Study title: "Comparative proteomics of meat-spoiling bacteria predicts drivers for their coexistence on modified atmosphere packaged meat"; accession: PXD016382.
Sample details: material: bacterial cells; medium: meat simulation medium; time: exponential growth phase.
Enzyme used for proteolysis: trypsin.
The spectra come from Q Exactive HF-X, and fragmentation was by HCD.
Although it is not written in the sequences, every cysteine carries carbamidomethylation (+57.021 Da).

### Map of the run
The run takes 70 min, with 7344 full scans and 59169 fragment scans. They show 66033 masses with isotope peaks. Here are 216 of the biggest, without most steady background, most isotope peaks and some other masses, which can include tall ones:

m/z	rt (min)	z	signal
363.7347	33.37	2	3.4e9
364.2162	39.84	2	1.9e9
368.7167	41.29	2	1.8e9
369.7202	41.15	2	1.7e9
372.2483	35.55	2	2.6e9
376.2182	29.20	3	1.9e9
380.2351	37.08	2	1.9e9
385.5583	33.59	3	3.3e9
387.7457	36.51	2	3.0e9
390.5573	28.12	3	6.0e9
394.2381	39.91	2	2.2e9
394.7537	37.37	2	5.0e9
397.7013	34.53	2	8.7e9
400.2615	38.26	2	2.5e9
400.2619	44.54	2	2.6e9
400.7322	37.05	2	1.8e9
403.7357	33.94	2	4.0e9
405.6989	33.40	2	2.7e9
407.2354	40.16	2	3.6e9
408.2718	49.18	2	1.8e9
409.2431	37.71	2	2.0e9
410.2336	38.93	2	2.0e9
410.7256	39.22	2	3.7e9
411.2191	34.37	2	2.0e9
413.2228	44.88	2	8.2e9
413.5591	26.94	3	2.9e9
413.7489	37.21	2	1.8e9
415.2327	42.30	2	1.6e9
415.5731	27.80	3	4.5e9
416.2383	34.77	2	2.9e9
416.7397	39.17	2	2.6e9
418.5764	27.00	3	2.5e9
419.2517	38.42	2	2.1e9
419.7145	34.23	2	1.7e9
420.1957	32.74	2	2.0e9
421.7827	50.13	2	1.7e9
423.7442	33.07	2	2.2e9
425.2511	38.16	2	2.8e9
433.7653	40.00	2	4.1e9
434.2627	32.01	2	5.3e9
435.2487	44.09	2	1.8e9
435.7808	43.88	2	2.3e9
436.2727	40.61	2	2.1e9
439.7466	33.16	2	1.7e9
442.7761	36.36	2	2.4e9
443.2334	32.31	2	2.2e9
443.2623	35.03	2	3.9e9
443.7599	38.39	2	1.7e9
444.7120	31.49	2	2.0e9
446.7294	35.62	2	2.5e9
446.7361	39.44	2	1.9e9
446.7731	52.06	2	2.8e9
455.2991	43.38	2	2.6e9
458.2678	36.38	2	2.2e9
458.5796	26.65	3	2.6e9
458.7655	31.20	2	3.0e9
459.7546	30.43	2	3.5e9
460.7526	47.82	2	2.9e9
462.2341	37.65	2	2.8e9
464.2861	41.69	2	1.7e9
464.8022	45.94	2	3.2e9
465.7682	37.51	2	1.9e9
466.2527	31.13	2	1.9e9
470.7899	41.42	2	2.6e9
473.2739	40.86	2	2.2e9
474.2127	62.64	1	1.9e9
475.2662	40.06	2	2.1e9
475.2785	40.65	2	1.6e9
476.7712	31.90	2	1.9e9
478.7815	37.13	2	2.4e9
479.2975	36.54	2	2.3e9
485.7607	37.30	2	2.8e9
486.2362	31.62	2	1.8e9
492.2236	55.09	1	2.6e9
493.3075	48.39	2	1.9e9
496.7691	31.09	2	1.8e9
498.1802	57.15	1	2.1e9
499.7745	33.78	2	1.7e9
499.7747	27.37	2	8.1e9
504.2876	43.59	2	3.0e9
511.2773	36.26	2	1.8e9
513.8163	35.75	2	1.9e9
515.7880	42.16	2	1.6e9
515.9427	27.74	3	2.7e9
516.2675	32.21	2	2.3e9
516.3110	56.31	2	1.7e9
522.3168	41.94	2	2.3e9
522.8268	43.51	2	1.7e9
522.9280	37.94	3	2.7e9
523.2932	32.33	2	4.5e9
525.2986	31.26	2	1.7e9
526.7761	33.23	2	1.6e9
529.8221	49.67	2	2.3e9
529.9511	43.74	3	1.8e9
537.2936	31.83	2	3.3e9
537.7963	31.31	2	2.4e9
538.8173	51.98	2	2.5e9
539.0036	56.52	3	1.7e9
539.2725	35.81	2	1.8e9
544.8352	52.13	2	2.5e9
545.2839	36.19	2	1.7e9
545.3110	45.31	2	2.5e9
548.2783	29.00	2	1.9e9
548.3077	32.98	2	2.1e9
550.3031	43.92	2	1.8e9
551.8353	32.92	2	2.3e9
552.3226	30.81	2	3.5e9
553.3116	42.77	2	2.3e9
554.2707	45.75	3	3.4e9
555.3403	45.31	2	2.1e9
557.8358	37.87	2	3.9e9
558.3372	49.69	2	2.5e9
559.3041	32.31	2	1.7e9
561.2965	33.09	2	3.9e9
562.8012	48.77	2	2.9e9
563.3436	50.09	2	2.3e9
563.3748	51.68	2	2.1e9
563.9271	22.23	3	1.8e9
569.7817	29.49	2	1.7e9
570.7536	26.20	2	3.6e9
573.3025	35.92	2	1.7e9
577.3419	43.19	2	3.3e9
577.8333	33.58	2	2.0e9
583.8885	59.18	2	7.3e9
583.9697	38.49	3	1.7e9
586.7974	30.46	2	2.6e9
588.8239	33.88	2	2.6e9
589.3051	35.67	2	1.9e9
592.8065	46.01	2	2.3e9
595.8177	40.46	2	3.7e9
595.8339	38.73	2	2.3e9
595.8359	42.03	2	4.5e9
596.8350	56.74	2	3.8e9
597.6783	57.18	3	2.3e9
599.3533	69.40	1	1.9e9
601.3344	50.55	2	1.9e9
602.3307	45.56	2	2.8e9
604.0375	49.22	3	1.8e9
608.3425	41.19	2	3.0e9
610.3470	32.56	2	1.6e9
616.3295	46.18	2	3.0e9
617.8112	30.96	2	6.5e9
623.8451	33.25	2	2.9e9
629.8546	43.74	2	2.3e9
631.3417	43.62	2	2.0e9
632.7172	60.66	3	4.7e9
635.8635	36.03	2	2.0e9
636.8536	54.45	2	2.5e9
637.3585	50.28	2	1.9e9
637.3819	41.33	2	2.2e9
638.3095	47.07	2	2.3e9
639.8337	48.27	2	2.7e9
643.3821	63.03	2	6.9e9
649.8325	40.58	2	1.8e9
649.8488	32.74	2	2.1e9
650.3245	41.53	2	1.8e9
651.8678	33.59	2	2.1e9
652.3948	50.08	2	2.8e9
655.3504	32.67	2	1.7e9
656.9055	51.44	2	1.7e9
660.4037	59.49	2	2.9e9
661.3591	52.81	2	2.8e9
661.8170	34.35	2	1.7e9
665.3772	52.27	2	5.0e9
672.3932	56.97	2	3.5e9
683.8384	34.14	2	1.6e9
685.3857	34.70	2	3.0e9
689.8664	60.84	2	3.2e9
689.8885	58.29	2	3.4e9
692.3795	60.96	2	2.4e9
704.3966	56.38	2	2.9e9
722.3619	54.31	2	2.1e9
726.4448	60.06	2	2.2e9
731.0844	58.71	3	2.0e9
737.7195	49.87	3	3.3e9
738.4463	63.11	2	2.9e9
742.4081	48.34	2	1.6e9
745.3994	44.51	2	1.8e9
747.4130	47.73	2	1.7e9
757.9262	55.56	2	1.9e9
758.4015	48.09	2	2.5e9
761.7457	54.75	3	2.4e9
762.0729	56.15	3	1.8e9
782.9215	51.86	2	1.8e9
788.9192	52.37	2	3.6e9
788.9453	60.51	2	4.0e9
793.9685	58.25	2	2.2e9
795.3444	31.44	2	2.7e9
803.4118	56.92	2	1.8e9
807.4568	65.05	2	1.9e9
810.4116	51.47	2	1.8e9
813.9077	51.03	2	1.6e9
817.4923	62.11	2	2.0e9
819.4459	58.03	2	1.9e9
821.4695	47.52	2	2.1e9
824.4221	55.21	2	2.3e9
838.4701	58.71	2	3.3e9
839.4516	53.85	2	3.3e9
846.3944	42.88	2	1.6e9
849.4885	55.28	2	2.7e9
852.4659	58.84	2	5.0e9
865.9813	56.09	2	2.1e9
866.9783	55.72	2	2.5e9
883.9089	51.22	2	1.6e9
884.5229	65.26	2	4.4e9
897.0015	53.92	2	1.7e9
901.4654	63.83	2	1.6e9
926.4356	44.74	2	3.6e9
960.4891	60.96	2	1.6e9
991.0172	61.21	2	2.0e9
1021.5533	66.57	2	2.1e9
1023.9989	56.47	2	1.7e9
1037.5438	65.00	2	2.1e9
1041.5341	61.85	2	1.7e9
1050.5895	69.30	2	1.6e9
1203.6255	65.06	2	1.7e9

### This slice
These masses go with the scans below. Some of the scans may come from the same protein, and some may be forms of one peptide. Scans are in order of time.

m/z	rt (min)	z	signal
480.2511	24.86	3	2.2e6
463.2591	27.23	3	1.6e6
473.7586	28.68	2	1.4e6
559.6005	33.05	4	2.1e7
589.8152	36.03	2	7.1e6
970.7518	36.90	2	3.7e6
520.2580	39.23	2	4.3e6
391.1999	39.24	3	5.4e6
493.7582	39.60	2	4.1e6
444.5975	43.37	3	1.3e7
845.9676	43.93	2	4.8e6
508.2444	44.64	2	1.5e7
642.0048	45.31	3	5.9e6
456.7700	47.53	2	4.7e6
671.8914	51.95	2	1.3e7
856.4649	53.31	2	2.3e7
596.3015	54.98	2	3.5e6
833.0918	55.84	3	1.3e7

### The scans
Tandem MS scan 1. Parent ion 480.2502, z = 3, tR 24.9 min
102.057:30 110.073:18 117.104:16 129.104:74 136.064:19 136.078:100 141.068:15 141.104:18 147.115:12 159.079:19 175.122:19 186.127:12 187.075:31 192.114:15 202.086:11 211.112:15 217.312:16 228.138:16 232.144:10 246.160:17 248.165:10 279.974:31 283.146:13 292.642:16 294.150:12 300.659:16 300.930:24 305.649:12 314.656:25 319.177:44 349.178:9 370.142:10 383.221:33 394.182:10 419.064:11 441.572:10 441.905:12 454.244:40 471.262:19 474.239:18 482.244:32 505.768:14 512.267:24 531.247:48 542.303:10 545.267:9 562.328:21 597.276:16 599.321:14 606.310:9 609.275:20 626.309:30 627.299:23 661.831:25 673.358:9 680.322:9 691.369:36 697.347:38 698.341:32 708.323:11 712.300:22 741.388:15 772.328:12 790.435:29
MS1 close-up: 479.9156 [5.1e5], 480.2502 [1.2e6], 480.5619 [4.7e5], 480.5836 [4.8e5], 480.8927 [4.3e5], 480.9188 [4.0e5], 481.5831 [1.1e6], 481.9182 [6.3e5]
Labelled peaks: 147.12 = y1 +K, 248.17 = y2 +T, 562.33 = y5 +ADK, 691.37 = y6 +E, 790.44 = y7 +V, 505.77 = y9++ +GY, 606.31 = y11++ +SN, 228.14 = b2 +VQ, 129.10 = y1-H2O, 673.36 = y6-H2O, 661.83 = y12-NH3++, 211.11 = b2-NH3, 102.06 = imm. E, 136.08 = imm. Y
Hits:
  VQSNGYVEADKTK, probability 0.98

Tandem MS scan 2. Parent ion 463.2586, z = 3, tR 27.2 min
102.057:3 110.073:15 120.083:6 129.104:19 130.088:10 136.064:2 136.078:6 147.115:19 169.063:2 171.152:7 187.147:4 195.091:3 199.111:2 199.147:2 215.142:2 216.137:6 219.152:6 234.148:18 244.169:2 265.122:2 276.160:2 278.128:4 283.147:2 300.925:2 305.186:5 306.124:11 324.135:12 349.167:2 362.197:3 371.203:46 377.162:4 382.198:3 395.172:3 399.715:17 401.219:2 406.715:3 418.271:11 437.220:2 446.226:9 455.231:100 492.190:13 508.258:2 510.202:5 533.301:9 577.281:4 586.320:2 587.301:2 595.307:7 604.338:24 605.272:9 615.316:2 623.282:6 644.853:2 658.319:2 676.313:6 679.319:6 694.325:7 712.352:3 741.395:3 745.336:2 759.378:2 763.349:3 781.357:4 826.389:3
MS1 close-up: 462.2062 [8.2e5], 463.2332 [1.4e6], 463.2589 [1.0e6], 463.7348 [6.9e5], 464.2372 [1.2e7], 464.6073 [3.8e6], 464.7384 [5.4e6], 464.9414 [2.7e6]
Labelled peaks: 147.12 = y1 +K, 276.16 = y2 +E, 644.85 = y11++, 199.15 = b2 +VV, 129.10 = y1-H2O, 130.09 = y1-NH3, 171.15 = a2, 102.06 = imm. E
Hits:
  VVNDKNETVIEK, probability 0.90

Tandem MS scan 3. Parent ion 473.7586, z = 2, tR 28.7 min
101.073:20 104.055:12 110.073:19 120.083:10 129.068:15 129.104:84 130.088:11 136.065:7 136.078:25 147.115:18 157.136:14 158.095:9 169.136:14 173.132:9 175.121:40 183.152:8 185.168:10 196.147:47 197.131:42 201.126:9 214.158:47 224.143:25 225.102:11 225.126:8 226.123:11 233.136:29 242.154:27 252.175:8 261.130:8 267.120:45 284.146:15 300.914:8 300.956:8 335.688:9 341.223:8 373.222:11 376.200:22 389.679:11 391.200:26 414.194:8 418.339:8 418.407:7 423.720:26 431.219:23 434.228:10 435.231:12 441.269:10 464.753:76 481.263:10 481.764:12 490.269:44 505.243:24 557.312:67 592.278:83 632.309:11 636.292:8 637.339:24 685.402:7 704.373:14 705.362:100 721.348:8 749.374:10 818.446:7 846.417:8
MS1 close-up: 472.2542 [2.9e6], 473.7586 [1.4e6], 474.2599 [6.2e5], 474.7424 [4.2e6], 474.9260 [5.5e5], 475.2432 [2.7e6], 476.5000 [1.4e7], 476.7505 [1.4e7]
Labelled peaks: 175.12 = y1 +R, 376.20 = y3 +NS, 505.24 = y4 +E, 592.28 = y5 +S, 705.36 = y6 +L, 818.45 = y7 +I, 242.15 = b2 +QI, 158.10 = y1-NH3, 224.14 = b2-H2O, 225.13 = b2-NH3, 101.07 = a1, 214.16 = a2, 464.75 = prec-H2O++
Hits:
  QILSENSR, probability 0.99

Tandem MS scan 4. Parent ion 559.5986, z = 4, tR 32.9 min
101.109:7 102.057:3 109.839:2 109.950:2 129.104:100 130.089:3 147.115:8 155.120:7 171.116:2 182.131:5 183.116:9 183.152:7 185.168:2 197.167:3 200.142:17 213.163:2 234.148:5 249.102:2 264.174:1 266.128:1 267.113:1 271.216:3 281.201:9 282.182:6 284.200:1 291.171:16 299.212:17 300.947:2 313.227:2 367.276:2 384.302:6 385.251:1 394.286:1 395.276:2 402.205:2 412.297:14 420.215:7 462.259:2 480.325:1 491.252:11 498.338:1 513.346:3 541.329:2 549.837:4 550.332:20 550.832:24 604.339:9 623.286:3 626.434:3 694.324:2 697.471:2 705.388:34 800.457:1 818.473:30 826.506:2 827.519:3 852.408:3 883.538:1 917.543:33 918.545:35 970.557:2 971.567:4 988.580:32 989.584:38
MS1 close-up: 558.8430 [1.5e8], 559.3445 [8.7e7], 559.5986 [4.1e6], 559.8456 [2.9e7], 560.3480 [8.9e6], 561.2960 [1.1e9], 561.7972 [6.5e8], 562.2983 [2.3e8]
Labelled peaks: nothing assigned
Hits: no reliable match

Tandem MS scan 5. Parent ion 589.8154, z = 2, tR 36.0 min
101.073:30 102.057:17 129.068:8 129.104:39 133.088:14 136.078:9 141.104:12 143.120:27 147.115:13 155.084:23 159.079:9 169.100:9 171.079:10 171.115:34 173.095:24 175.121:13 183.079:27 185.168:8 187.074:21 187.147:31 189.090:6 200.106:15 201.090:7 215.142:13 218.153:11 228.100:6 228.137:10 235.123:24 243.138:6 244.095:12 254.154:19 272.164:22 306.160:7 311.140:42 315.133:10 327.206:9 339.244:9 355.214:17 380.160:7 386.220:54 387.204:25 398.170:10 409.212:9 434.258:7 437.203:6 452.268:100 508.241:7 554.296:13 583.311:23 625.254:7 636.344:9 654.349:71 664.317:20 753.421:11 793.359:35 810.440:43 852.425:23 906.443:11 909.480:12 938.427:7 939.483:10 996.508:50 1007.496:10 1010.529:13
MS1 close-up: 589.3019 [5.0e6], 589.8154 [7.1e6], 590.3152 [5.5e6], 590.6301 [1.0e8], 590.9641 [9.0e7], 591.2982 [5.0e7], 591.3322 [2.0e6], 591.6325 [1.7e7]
Labelled peaks: 147.12 = y1 +K, 909.48 = y8, 1010.53 = y9 +T, 554.30 = y10++ +P, 169.10 = b2 +AP, 129.10 = y1-H2O, 141.10 = a2, 136.08 = imm. Y
Hits:
  APTGYVLNTDK, probability 0.90
Likely co-fragmented peptide: VATIEYDPNR, 2+, precursor 589.30. Ions: 171.12 = b2, 175.12 = y1, 272.16 = b3, 386.22 = y3, 664.32 = y5, 793.36 = y6, 906.44 = y7, 1007.50 = y8

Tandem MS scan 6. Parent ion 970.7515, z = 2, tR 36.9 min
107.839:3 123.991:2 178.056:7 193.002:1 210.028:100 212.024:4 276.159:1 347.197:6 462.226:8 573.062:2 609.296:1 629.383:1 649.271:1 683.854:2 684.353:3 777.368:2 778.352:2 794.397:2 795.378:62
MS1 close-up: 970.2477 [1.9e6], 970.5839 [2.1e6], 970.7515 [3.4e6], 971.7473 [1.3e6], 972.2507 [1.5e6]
Labelled peaks: nothing assigned
Hits: unidentified

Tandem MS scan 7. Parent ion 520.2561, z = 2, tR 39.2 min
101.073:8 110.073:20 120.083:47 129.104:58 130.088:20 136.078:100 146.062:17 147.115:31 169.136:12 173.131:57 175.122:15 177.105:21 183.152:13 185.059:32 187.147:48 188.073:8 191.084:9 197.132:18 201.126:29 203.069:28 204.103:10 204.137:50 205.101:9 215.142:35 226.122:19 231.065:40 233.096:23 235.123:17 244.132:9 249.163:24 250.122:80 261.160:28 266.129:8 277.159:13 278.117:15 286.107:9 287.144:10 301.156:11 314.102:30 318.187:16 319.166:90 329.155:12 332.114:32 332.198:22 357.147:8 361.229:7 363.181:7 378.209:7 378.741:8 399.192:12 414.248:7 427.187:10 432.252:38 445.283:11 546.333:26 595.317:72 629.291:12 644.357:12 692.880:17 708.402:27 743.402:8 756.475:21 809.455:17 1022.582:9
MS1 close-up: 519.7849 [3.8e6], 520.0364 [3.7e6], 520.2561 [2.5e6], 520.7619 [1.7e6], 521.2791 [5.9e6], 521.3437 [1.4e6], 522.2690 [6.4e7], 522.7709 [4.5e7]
Labelled peaks: 147.12 = y1 +K, 204.14 = y2 +G, 319.17 = y3 +N[+0.9840], 432.25 = y4 +I, 595.32 = y5 +Y, 708.40 = y6 +L, 809.46 = y7 +T, 231.07 = b2 +DD, 332.11 = b3 +T, 129.10 = y1-H2O, 130.09 = y1-NH3, 301.16 = y3-H2O, 314.10 = b3-H2O, 427.19 = b4-H2O, 203.07 = a2, 378.21 = int(TLY), 136.08 = imm. Y
Hits:
  DDTLYIN[+0.9840]GK, probability 0.99

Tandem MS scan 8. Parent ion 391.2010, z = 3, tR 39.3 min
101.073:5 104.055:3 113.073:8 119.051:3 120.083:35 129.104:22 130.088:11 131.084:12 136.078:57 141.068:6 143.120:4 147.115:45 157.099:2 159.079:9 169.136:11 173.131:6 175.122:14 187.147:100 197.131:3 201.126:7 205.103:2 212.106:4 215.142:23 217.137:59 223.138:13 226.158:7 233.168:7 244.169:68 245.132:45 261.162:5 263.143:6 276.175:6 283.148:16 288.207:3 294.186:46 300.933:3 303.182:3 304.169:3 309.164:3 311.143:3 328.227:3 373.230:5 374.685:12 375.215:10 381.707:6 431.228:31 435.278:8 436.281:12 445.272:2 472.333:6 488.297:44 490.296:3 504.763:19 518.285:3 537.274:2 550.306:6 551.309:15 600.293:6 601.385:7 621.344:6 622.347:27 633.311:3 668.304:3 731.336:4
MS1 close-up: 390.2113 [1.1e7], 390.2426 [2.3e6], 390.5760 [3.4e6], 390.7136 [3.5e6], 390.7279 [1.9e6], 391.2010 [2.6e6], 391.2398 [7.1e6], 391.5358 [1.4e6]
Labelled peaks: 175.12 = y1 +R, 445.27 = y3 +NR, 223.14 = y3++, 309.16 = y5++ +GD, 374.69 = y6++ +M, 431.23 = y7++ +L, 504.76 = y8++ +F, 311.14 = b2 +YF, 600.29 = y5-NH3, 731.34 = y6-NH3, 283.15 = a2, 104.06 = imm. M, 120.08 = imm. F, 136.08 = imm. Y
Hits:
  YFLMGDNRR, probability 0.99

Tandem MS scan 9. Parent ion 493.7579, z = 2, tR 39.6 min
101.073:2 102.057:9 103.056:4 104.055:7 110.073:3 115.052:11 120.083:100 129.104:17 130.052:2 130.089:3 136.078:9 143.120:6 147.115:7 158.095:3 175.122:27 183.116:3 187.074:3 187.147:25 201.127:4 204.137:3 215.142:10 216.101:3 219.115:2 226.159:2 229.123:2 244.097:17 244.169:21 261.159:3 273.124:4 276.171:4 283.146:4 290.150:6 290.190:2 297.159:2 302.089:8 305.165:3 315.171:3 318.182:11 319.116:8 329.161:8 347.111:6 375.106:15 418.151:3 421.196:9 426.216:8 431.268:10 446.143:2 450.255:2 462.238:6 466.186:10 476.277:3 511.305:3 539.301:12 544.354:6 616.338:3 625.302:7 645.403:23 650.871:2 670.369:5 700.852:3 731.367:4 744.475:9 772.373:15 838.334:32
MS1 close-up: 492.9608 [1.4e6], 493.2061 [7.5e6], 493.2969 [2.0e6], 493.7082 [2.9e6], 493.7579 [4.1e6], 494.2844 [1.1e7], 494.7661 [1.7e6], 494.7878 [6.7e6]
Labelled peaks: 175.12 = y1 +R, 276.17 = y2 +T, 462.24 = y4 +GE, 625.30 = y5 +Y, 772.37 = y6 +F, 215.14 = b2 +TL, 158.10 = y1-NH3, 187.15 = a2, 102.06 = imm. E, 120.08 = imm. F, 136.08 = imm. Y
Hits:
  TLFYGETR, probability 0.99
Likely co-fragmented peptide: GGEVTLLGNK, 2+, precursor 494.28. Ions: 115.05 = b2, 147.12 = y1, 244.10 = b3, 261.16 = y2, 318.18 = y3, 431.27 = y4, 544.35 = y5, 645.40 = y6, 744.48 = y7

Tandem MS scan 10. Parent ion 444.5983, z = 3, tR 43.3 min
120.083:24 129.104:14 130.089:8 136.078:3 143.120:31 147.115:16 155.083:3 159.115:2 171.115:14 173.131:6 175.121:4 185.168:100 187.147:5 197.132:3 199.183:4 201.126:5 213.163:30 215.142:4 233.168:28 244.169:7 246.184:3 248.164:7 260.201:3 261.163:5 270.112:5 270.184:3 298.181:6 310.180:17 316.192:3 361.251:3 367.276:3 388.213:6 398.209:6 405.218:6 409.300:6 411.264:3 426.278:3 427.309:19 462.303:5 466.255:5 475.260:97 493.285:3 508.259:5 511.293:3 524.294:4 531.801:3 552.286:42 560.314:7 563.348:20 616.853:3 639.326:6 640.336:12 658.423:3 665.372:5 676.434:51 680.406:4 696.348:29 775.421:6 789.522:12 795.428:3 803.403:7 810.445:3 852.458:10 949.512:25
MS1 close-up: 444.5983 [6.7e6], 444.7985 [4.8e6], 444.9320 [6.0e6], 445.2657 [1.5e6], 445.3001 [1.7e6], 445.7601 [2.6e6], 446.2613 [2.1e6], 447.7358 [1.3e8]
Labelled peaks: 147.12 = y1 +K, 310.18 = y2 +Y, 680.41 = y5 +KLE, 795.43 = y6 +D, 852.46 = y7 +G, 949.51 = y8 +P, 475.26 = y8++, 531.80 = y9++ +L, 560.31 = y10++ +G, 616.85 = y11++ +I, 213.16 = b2 +VI, 270.18 = b3 +G, 129.10 = y1-H2O, 130.09 = y1-NH3, 466.26 = y8-H2O++, 185.17 = a2, 143.12 = int(IG-CO), 155.08 = int(PG), 171.12 = int(IG), 270.11 = int(PGD), 398.21 = int(PGDK), 511.29 = int(PGDKL), 640.34 = int(PGDKLE), 136.08 = imm. Y
Hits:
  VIGLPGDKLEYK, probability 0.99
Likely co-fragmented peptide: VLITTLTK, 2+, precursor 444.80. Ions: 248.16 = y2, 361.25 = y3, 563.35 = y5, 676.43 = y6, 789.52 = y7

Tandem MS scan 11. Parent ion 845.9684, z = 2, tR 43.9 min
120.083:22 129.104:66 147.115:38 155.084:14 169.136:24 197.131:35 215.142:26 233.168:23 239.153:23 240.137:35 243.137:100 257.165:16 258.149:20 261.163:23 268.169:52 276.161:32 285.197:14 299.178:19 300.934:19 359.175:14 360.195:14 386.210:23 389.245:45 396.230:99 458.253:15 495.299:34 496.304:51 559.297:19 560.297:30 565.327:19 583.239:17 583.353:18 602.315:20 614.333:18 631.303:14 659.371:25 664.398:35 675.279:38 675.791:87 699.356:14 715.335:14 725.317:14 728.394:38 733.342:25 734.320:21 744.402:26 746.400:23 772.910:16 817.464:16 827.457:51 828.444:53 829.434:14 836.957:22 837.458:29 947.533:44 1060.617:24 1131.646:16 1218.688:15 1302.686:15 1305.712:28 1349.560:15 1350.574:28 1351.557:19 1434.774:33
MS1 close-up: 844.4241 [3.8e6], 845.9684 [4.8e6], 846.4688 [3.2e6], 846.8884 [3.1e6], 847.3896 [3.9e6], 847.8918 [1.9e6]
Labelled peaks: 147.12 = y1 +K, 276.16 = y2 +E, 389.25 = y3 +I, 947.53 = y8, 1060.62 = y9 +L, 1131.65 = y10 +A, 1218.69 = y11 +S, 1305.71 = y12 +S, 1434.77 = y13 +E, 257.17 = b2 +KQ, 386.21 = b3 +E, 631.30 = b6 +SSA, 744.40 = b7 +L, 602.32 = b11++, 1302.69 = b12 +V, 772.91 = b14++ +IE, 129.10 = y1-H2O, 258.15 = y2-H2O, 239.15 = b2-H2O, 240.14 = b2-NH3, 836.96 = prec-H2O++, 837.46 = prec-NH3++, 359.18 = int(PNF), 120.08 = imm. F
Hits:
  KQESSALTPNFVIEK, probability 0.99

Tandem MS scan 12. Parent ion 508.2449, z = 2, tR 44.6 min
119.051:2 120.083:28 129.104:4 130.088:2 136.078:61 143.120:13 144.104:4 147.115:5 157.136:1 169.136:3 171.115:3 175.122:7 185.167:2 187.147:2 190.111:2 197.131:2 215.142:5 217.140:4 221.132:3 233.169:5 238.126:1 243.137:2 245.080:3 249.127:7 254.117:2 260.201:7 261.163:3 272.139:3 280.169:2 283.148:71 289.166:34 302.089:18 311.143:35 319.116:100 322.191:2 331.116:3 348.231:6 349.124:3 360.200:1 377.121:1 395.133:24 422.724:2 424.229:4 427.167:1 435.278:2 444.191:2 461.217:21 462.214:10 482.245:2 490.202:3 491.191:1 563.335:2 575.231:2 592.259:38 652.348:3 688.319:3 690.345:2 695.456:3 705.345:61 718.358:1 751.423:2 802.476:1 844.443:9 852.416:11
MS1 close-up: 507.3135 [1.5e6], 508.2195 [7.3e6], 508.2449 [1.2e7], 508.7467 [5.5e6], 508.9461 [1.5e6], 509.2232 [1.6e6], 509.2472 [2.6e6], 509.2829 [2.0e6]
Against scan 8, the neutral mass is about 156.11 Da lighter. Shared peaks include that scan's b2 and y1. Moved by the same mass: that scan's y3 to 289.17 (y2 here).
Labelled peaks: 175.12 = y1 +R, 289.17 = y2 +N, 461.22 = y4 +GD, 592.26 = y5 +M, 705.35 = y6 +L, 852.42 = y7 +F, 311.14 = b2 +YF, 424.23 = b3 +L, 272.14 = y2-NH3, 444.19 = y4-NH3, 575.23 = y5-NH3, 688.32 = y6-NH3, 283.15 = a2, 233.17 = int(FL-CO), 261.16 = int(FL), 120.08 = imm. F, 136.08 = imm. Y
Hits:
  YFLMGDNR, probability 0.99

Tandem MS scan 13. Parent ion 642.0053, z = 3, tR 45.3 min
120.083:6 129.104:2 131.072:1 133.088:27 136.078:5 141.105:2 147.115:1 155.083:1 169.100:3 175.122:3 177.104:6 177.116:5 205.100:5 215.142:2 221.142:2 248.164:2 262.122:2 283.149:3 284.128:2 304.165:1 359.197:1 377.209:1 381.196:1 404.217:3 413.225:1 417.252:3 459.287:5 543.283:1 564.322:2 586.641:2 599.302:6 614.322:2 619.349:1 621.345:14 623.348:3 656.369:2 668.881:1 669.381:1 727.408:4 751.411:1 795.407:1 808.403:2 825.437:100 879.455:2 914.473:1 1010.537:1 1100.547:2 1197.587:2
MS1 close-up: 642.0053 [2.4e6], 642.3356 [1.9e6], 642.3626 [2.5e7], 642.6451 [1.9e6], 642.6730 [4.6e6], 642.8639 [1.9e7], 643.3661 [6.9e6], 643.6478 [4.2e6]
Labelled peaks: 147.12 = y1 +K, 248.16 = y2 +T, 377.21 = y3 +E, 623.35 = y5 +FV, 751.41 = y6 +Q, 914.47 = y7 +Y, 1100.55 = y9 +GE, 1197.59 = y10 +P, 599.30 = y10++, 543.28 = b5, 656.37 = b6 +L, 727.41 = b7 +A, 1010.54 = b10 +PGE, 129.10 = y1-H2O, 359.20 = y3-H2O, 404.22 = b8-NH3++, 120.08 = imm. F, 136.08 = imm. Y
Hits:
  IKADDLAPGEYQFVETK, probability 0.99

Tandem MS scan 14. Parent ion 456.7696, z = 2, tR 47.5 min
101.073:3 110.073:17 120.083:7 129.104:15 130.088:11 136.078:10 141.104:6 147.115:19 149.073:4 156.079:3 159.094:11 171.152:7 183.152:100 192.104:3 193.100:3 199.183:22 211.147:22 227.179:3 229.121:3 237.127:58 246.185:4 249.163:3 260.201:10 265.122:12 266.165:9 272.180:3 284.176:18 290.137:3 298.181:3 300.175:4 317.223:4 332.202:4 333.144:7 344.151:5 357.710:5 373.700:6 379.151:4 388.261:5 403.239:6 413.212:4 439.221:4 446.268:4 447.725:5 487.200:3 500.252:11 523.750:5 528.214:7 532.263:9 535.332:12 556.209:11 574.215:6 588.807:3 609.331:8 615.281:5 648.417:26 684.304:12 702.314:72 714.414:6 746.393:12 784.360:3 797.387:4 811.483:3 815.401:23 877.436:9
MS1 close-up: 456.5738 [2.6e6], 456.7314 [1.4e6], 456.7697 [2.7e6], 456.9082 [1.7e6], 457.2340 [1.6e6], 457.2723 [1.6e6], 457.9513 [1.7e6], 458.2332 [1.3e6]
Labelled peaks: 147.12 = y1 +K, 246.19 = y2 +V, 317.22 = y3 +A, 388.26 = y4 +A, 535.33 = y5 +F, 648.42 = y6 +L, 811.48 = y7 +Y, 265.12 = b2 +TY, 129.10 = y1-H2O, 130.09 = y1-NH3, 237.13 = a2, 332.20 = int(LFA), 403.24 = int(LFAA), 120.08 = imm. F, 136.08 = imm. Y
Hits:
  TYLFAAVK, probability 0.99

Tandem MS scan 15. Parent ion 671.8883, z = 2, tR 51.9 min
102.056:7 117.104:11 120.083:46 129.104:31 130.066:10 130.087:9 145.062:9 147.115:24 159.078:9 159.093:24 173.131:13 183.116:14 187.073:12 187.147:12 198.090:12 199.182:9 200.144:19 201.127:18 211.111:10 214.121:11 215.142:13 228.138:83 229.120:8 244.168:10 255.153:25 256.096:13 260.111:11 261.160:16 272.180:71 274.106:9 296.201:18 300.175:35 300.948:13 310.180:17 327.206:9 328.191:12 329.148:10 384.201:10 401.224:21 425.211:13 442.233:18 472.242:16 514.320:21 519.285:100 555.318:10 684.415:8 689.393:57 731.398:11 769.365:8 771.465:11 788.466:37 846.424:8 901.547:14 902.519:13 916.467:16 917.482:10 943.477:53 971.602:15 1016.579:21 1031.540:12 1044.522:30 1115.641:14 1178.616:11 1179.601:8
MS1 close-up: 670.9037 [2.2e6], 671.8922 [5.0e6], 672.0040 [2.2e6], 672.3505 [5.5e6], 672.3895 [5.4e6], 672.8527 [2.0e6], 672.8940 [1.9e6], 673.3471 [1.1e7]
Labelled peaks: 147.12 = y1 +K, 519.29 = y5, 689.39 = y7 +GI, 788.47 = y8 +V, 901.55 = y9 +L, 1016.58 = y10 +D, 1115.64 = y11 +V, 228.14 = b2 +LN, 327.21 = b3 +V, 442.23 = b4 +D, 555.32 = b5 +L, 129.10 = y1-H2O, 130.09 = y1-NH3, 211.11 = b2-NH3, 310.18 = b3-NH3, 425.21 = b4-NH3, 200.14 = a2, 328.19 = int(VDL), 329.15 = int(NVD)
Hits:
  LNVDLVGIPTSSK, probability 0.90

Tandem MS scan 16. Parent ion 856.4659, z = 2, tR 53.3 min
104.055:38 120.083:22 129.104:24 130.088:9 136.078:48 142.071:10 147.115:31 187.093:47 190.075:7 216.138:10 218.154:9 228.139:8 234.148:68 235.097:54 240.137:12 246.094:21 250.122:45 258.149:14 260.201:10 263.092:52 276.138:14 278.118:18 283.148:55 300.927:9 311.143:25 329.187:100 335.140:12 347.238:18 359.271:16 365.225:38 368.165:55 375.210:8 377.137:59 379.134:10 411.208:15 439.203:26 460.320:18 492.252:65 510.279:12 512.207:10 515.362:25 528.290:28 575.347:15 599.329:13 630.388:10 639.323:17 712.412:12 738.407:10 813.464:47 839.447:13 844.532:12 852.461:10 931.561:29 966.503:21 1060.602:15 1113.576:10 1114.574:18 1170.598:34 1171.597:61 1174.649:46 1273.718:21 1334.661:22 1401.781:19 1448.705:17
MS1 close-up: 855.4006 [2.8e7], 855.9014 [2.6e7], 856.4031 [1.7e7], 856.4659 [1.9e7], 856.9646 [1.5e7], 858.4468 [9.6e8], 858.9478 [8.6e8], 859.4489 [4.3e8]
Labelled peaks: 147.12 = y1 +K, 260.20 = y2 +I, 359.27 = y3 +V, 515.36 = y5 +GV, 630.39 = y6 +D, 844.53 = y8 +TI, 931.56 = y9 +S, 1060.60 = y10 +E, 1174.65 = y11 +N, 1273.72 = y12 +V, 1401.78 = y14 +GA, 311.14 = b2 +YF, 368.17 = b3 +G, 439.20 = b4 +A, 129.10 = y1-H2O, 130.09 = y1-NH3, 283.15 = a2, 411.21 = a4, 228.14 = int(GAV), 276.14 = int(FGA), 375.21 = int(FGAV), 120.08 = imm. F, 136.08 = imm. Y
Hits:
  YFGAVNESTIDGVVIK, probability 0.90

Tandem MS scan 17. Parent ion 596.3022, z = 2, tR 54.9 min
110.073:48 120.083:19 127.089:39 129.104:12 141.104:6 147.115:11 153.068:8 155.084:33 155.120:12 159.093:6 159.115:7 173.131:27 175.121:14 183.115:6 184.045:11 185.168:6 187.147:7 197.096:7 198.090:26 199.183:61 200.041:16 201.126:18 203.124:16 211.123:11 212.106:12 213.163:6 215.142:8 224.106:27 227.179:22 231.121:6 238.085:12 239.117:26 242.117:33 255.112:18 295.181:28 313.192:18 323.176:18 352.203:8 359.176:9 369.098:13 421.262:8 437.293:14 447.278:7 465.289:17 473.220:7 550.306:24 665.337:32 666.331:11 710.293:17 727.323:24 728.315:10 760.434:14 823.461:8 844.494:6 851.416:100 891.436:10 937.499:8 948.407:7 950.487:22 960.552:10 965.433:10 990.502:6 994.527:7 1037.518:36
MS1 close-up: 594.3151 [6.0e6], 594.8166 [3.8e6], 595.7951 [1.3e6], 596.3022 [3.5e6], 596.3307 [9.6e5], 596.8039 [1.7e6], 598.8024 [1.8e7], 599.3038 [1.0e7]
Labelled peaks: 175.12 = y1 +R, 421.26 = y3 +FV, 550.31 = y4 +E, 665.34 = y5 +D, 851.42 = y6 +W, 950.49 = y7 +V, 1037.52 = y8 +S, 155.08 = b2 +GP, 242.12 = b3 +S, 224.11 = b3-H2O, 323.18 = b4-H2O, 127.09 = a2, 120.08 = imm. F, 159.09 = imm. W
Hits:
  GPSVWDEFVR, probability 0.99

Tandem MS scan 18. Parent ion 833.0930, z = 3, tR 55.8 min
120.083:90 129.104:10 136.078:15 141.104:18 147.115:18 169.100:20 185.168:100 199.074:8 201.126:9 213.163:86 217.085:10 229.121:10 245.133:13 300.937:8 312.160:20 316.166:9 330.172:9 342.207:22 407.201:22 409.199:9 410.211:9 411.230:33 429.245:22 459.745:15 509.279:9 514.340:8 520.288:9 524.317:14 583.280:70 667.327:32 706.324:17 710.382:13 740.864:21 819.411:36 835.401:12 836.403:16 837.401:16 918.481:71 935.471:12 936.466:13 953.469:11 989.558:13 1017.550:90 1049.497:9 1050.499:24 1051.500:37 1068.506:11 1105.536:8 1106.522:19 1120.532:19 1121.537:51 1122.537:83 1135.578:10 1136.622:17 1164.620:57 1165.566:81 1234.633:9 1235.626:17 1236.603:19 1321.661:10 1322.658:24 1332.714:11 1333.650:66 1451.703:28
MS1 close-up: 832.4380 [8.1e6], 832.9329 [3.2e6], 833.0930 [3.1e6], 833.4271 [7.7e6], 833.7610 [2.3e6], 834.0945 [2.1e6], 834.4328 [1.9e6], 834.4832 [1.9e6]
Labelled peaks: 147.12 = y1 +K, 710.38 = y6, 953.47 = y8 +NE, 1068.51 = y9 +D, 583.28 = y10++ +P, 1236.60 = y11 +A, 1333.65 = y12 +P, 667.33 = y12++, 740.86 = y13++ +F, 706.32 = b6, 819.41 = b7 +I, 410.21 = b7++, 918.48 = b8 +V, 459.75 = b8++, 1017.55 = b9 +V, 509.28 = b9++, 1164.62 = b10 +F, 1332.71 = b12 +PA, 129.10 = y1-H2O, 989.56 = a9, 1136.62 = a10, 120.08 = imm. F, 136.08 = imm. Y
Hits:
  TADRFDIVVFPAPDNESAEYIK, probability 0.90

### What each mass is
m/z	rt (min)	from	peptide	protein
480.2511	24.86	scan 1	VQSNGYVEADKTK	Gram-positive cocci surface proteins LPxTG domain-containing protein (A0A291BXI3)
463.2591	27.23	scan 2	VVNDKNETVIEK	Gram-positive cocci surface proteins LPxTG domain-containing protein (A0A291BXI3)
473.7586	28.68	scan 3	QILSENSR	LacI family transcriptional regulator (A0A1D2LHB6)
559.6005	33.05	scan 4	not assigned	-
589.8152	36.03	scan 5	APTGYVLNTDK	Gram-positive cocci surface proteins LPxTG domain-containing protein (A0A291BXI3)
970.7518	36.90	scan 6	not assigned	-
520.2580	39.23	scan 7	DDTLYIN[+0.9840]GK	lepB
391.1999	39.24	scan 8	YFLMGDNRR	lepB
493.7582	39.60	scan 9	TLFYGETR	mreD
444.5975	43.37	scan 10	VIGLPGDKLEYK	lepB
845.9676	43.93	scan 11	KQESSALTPNFVIEK	lepB
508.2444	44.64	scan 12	YFLMGDNR	lepB
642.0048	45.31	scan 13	IKADDLAPGEYQFVETK	Gram-positive cocci surface proteins LPxTG domain-containing protein (A0A291BXI3)
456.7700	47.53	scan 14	TYLFAAVK	lepB
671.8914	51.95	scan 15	LNVDLVGIPTSSK	isdE
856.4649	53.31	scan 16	YFGAVNESTIDGVVIK	lepB
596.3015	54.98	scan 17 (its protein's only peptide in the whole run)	GPSVWDEFVR	bglC (rests on one peptide)
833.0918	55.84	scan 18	TADRFDIVVFPAPDNESAEYIK	lepB

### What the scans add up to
- Scans 1, 2, 5 and 13: 4 peptides of Gram-positive cocci surface proteins LPxTG domain-containing protein (CNY62_05655, A0A291BXI3). These scans cover residues 1017-1029, 1908-1935 and 1982-1993 of its 2998 residues.
- Scans 7, 8, 10, 11, 12, 14, 16 and 18: 8 peptides of Signal peptidase I (lepB, A0A1D2KW30). These scans cover residues 27-34, 57-78, 80-100, 112-126, 132-140 and 147-162 of its 168 residues.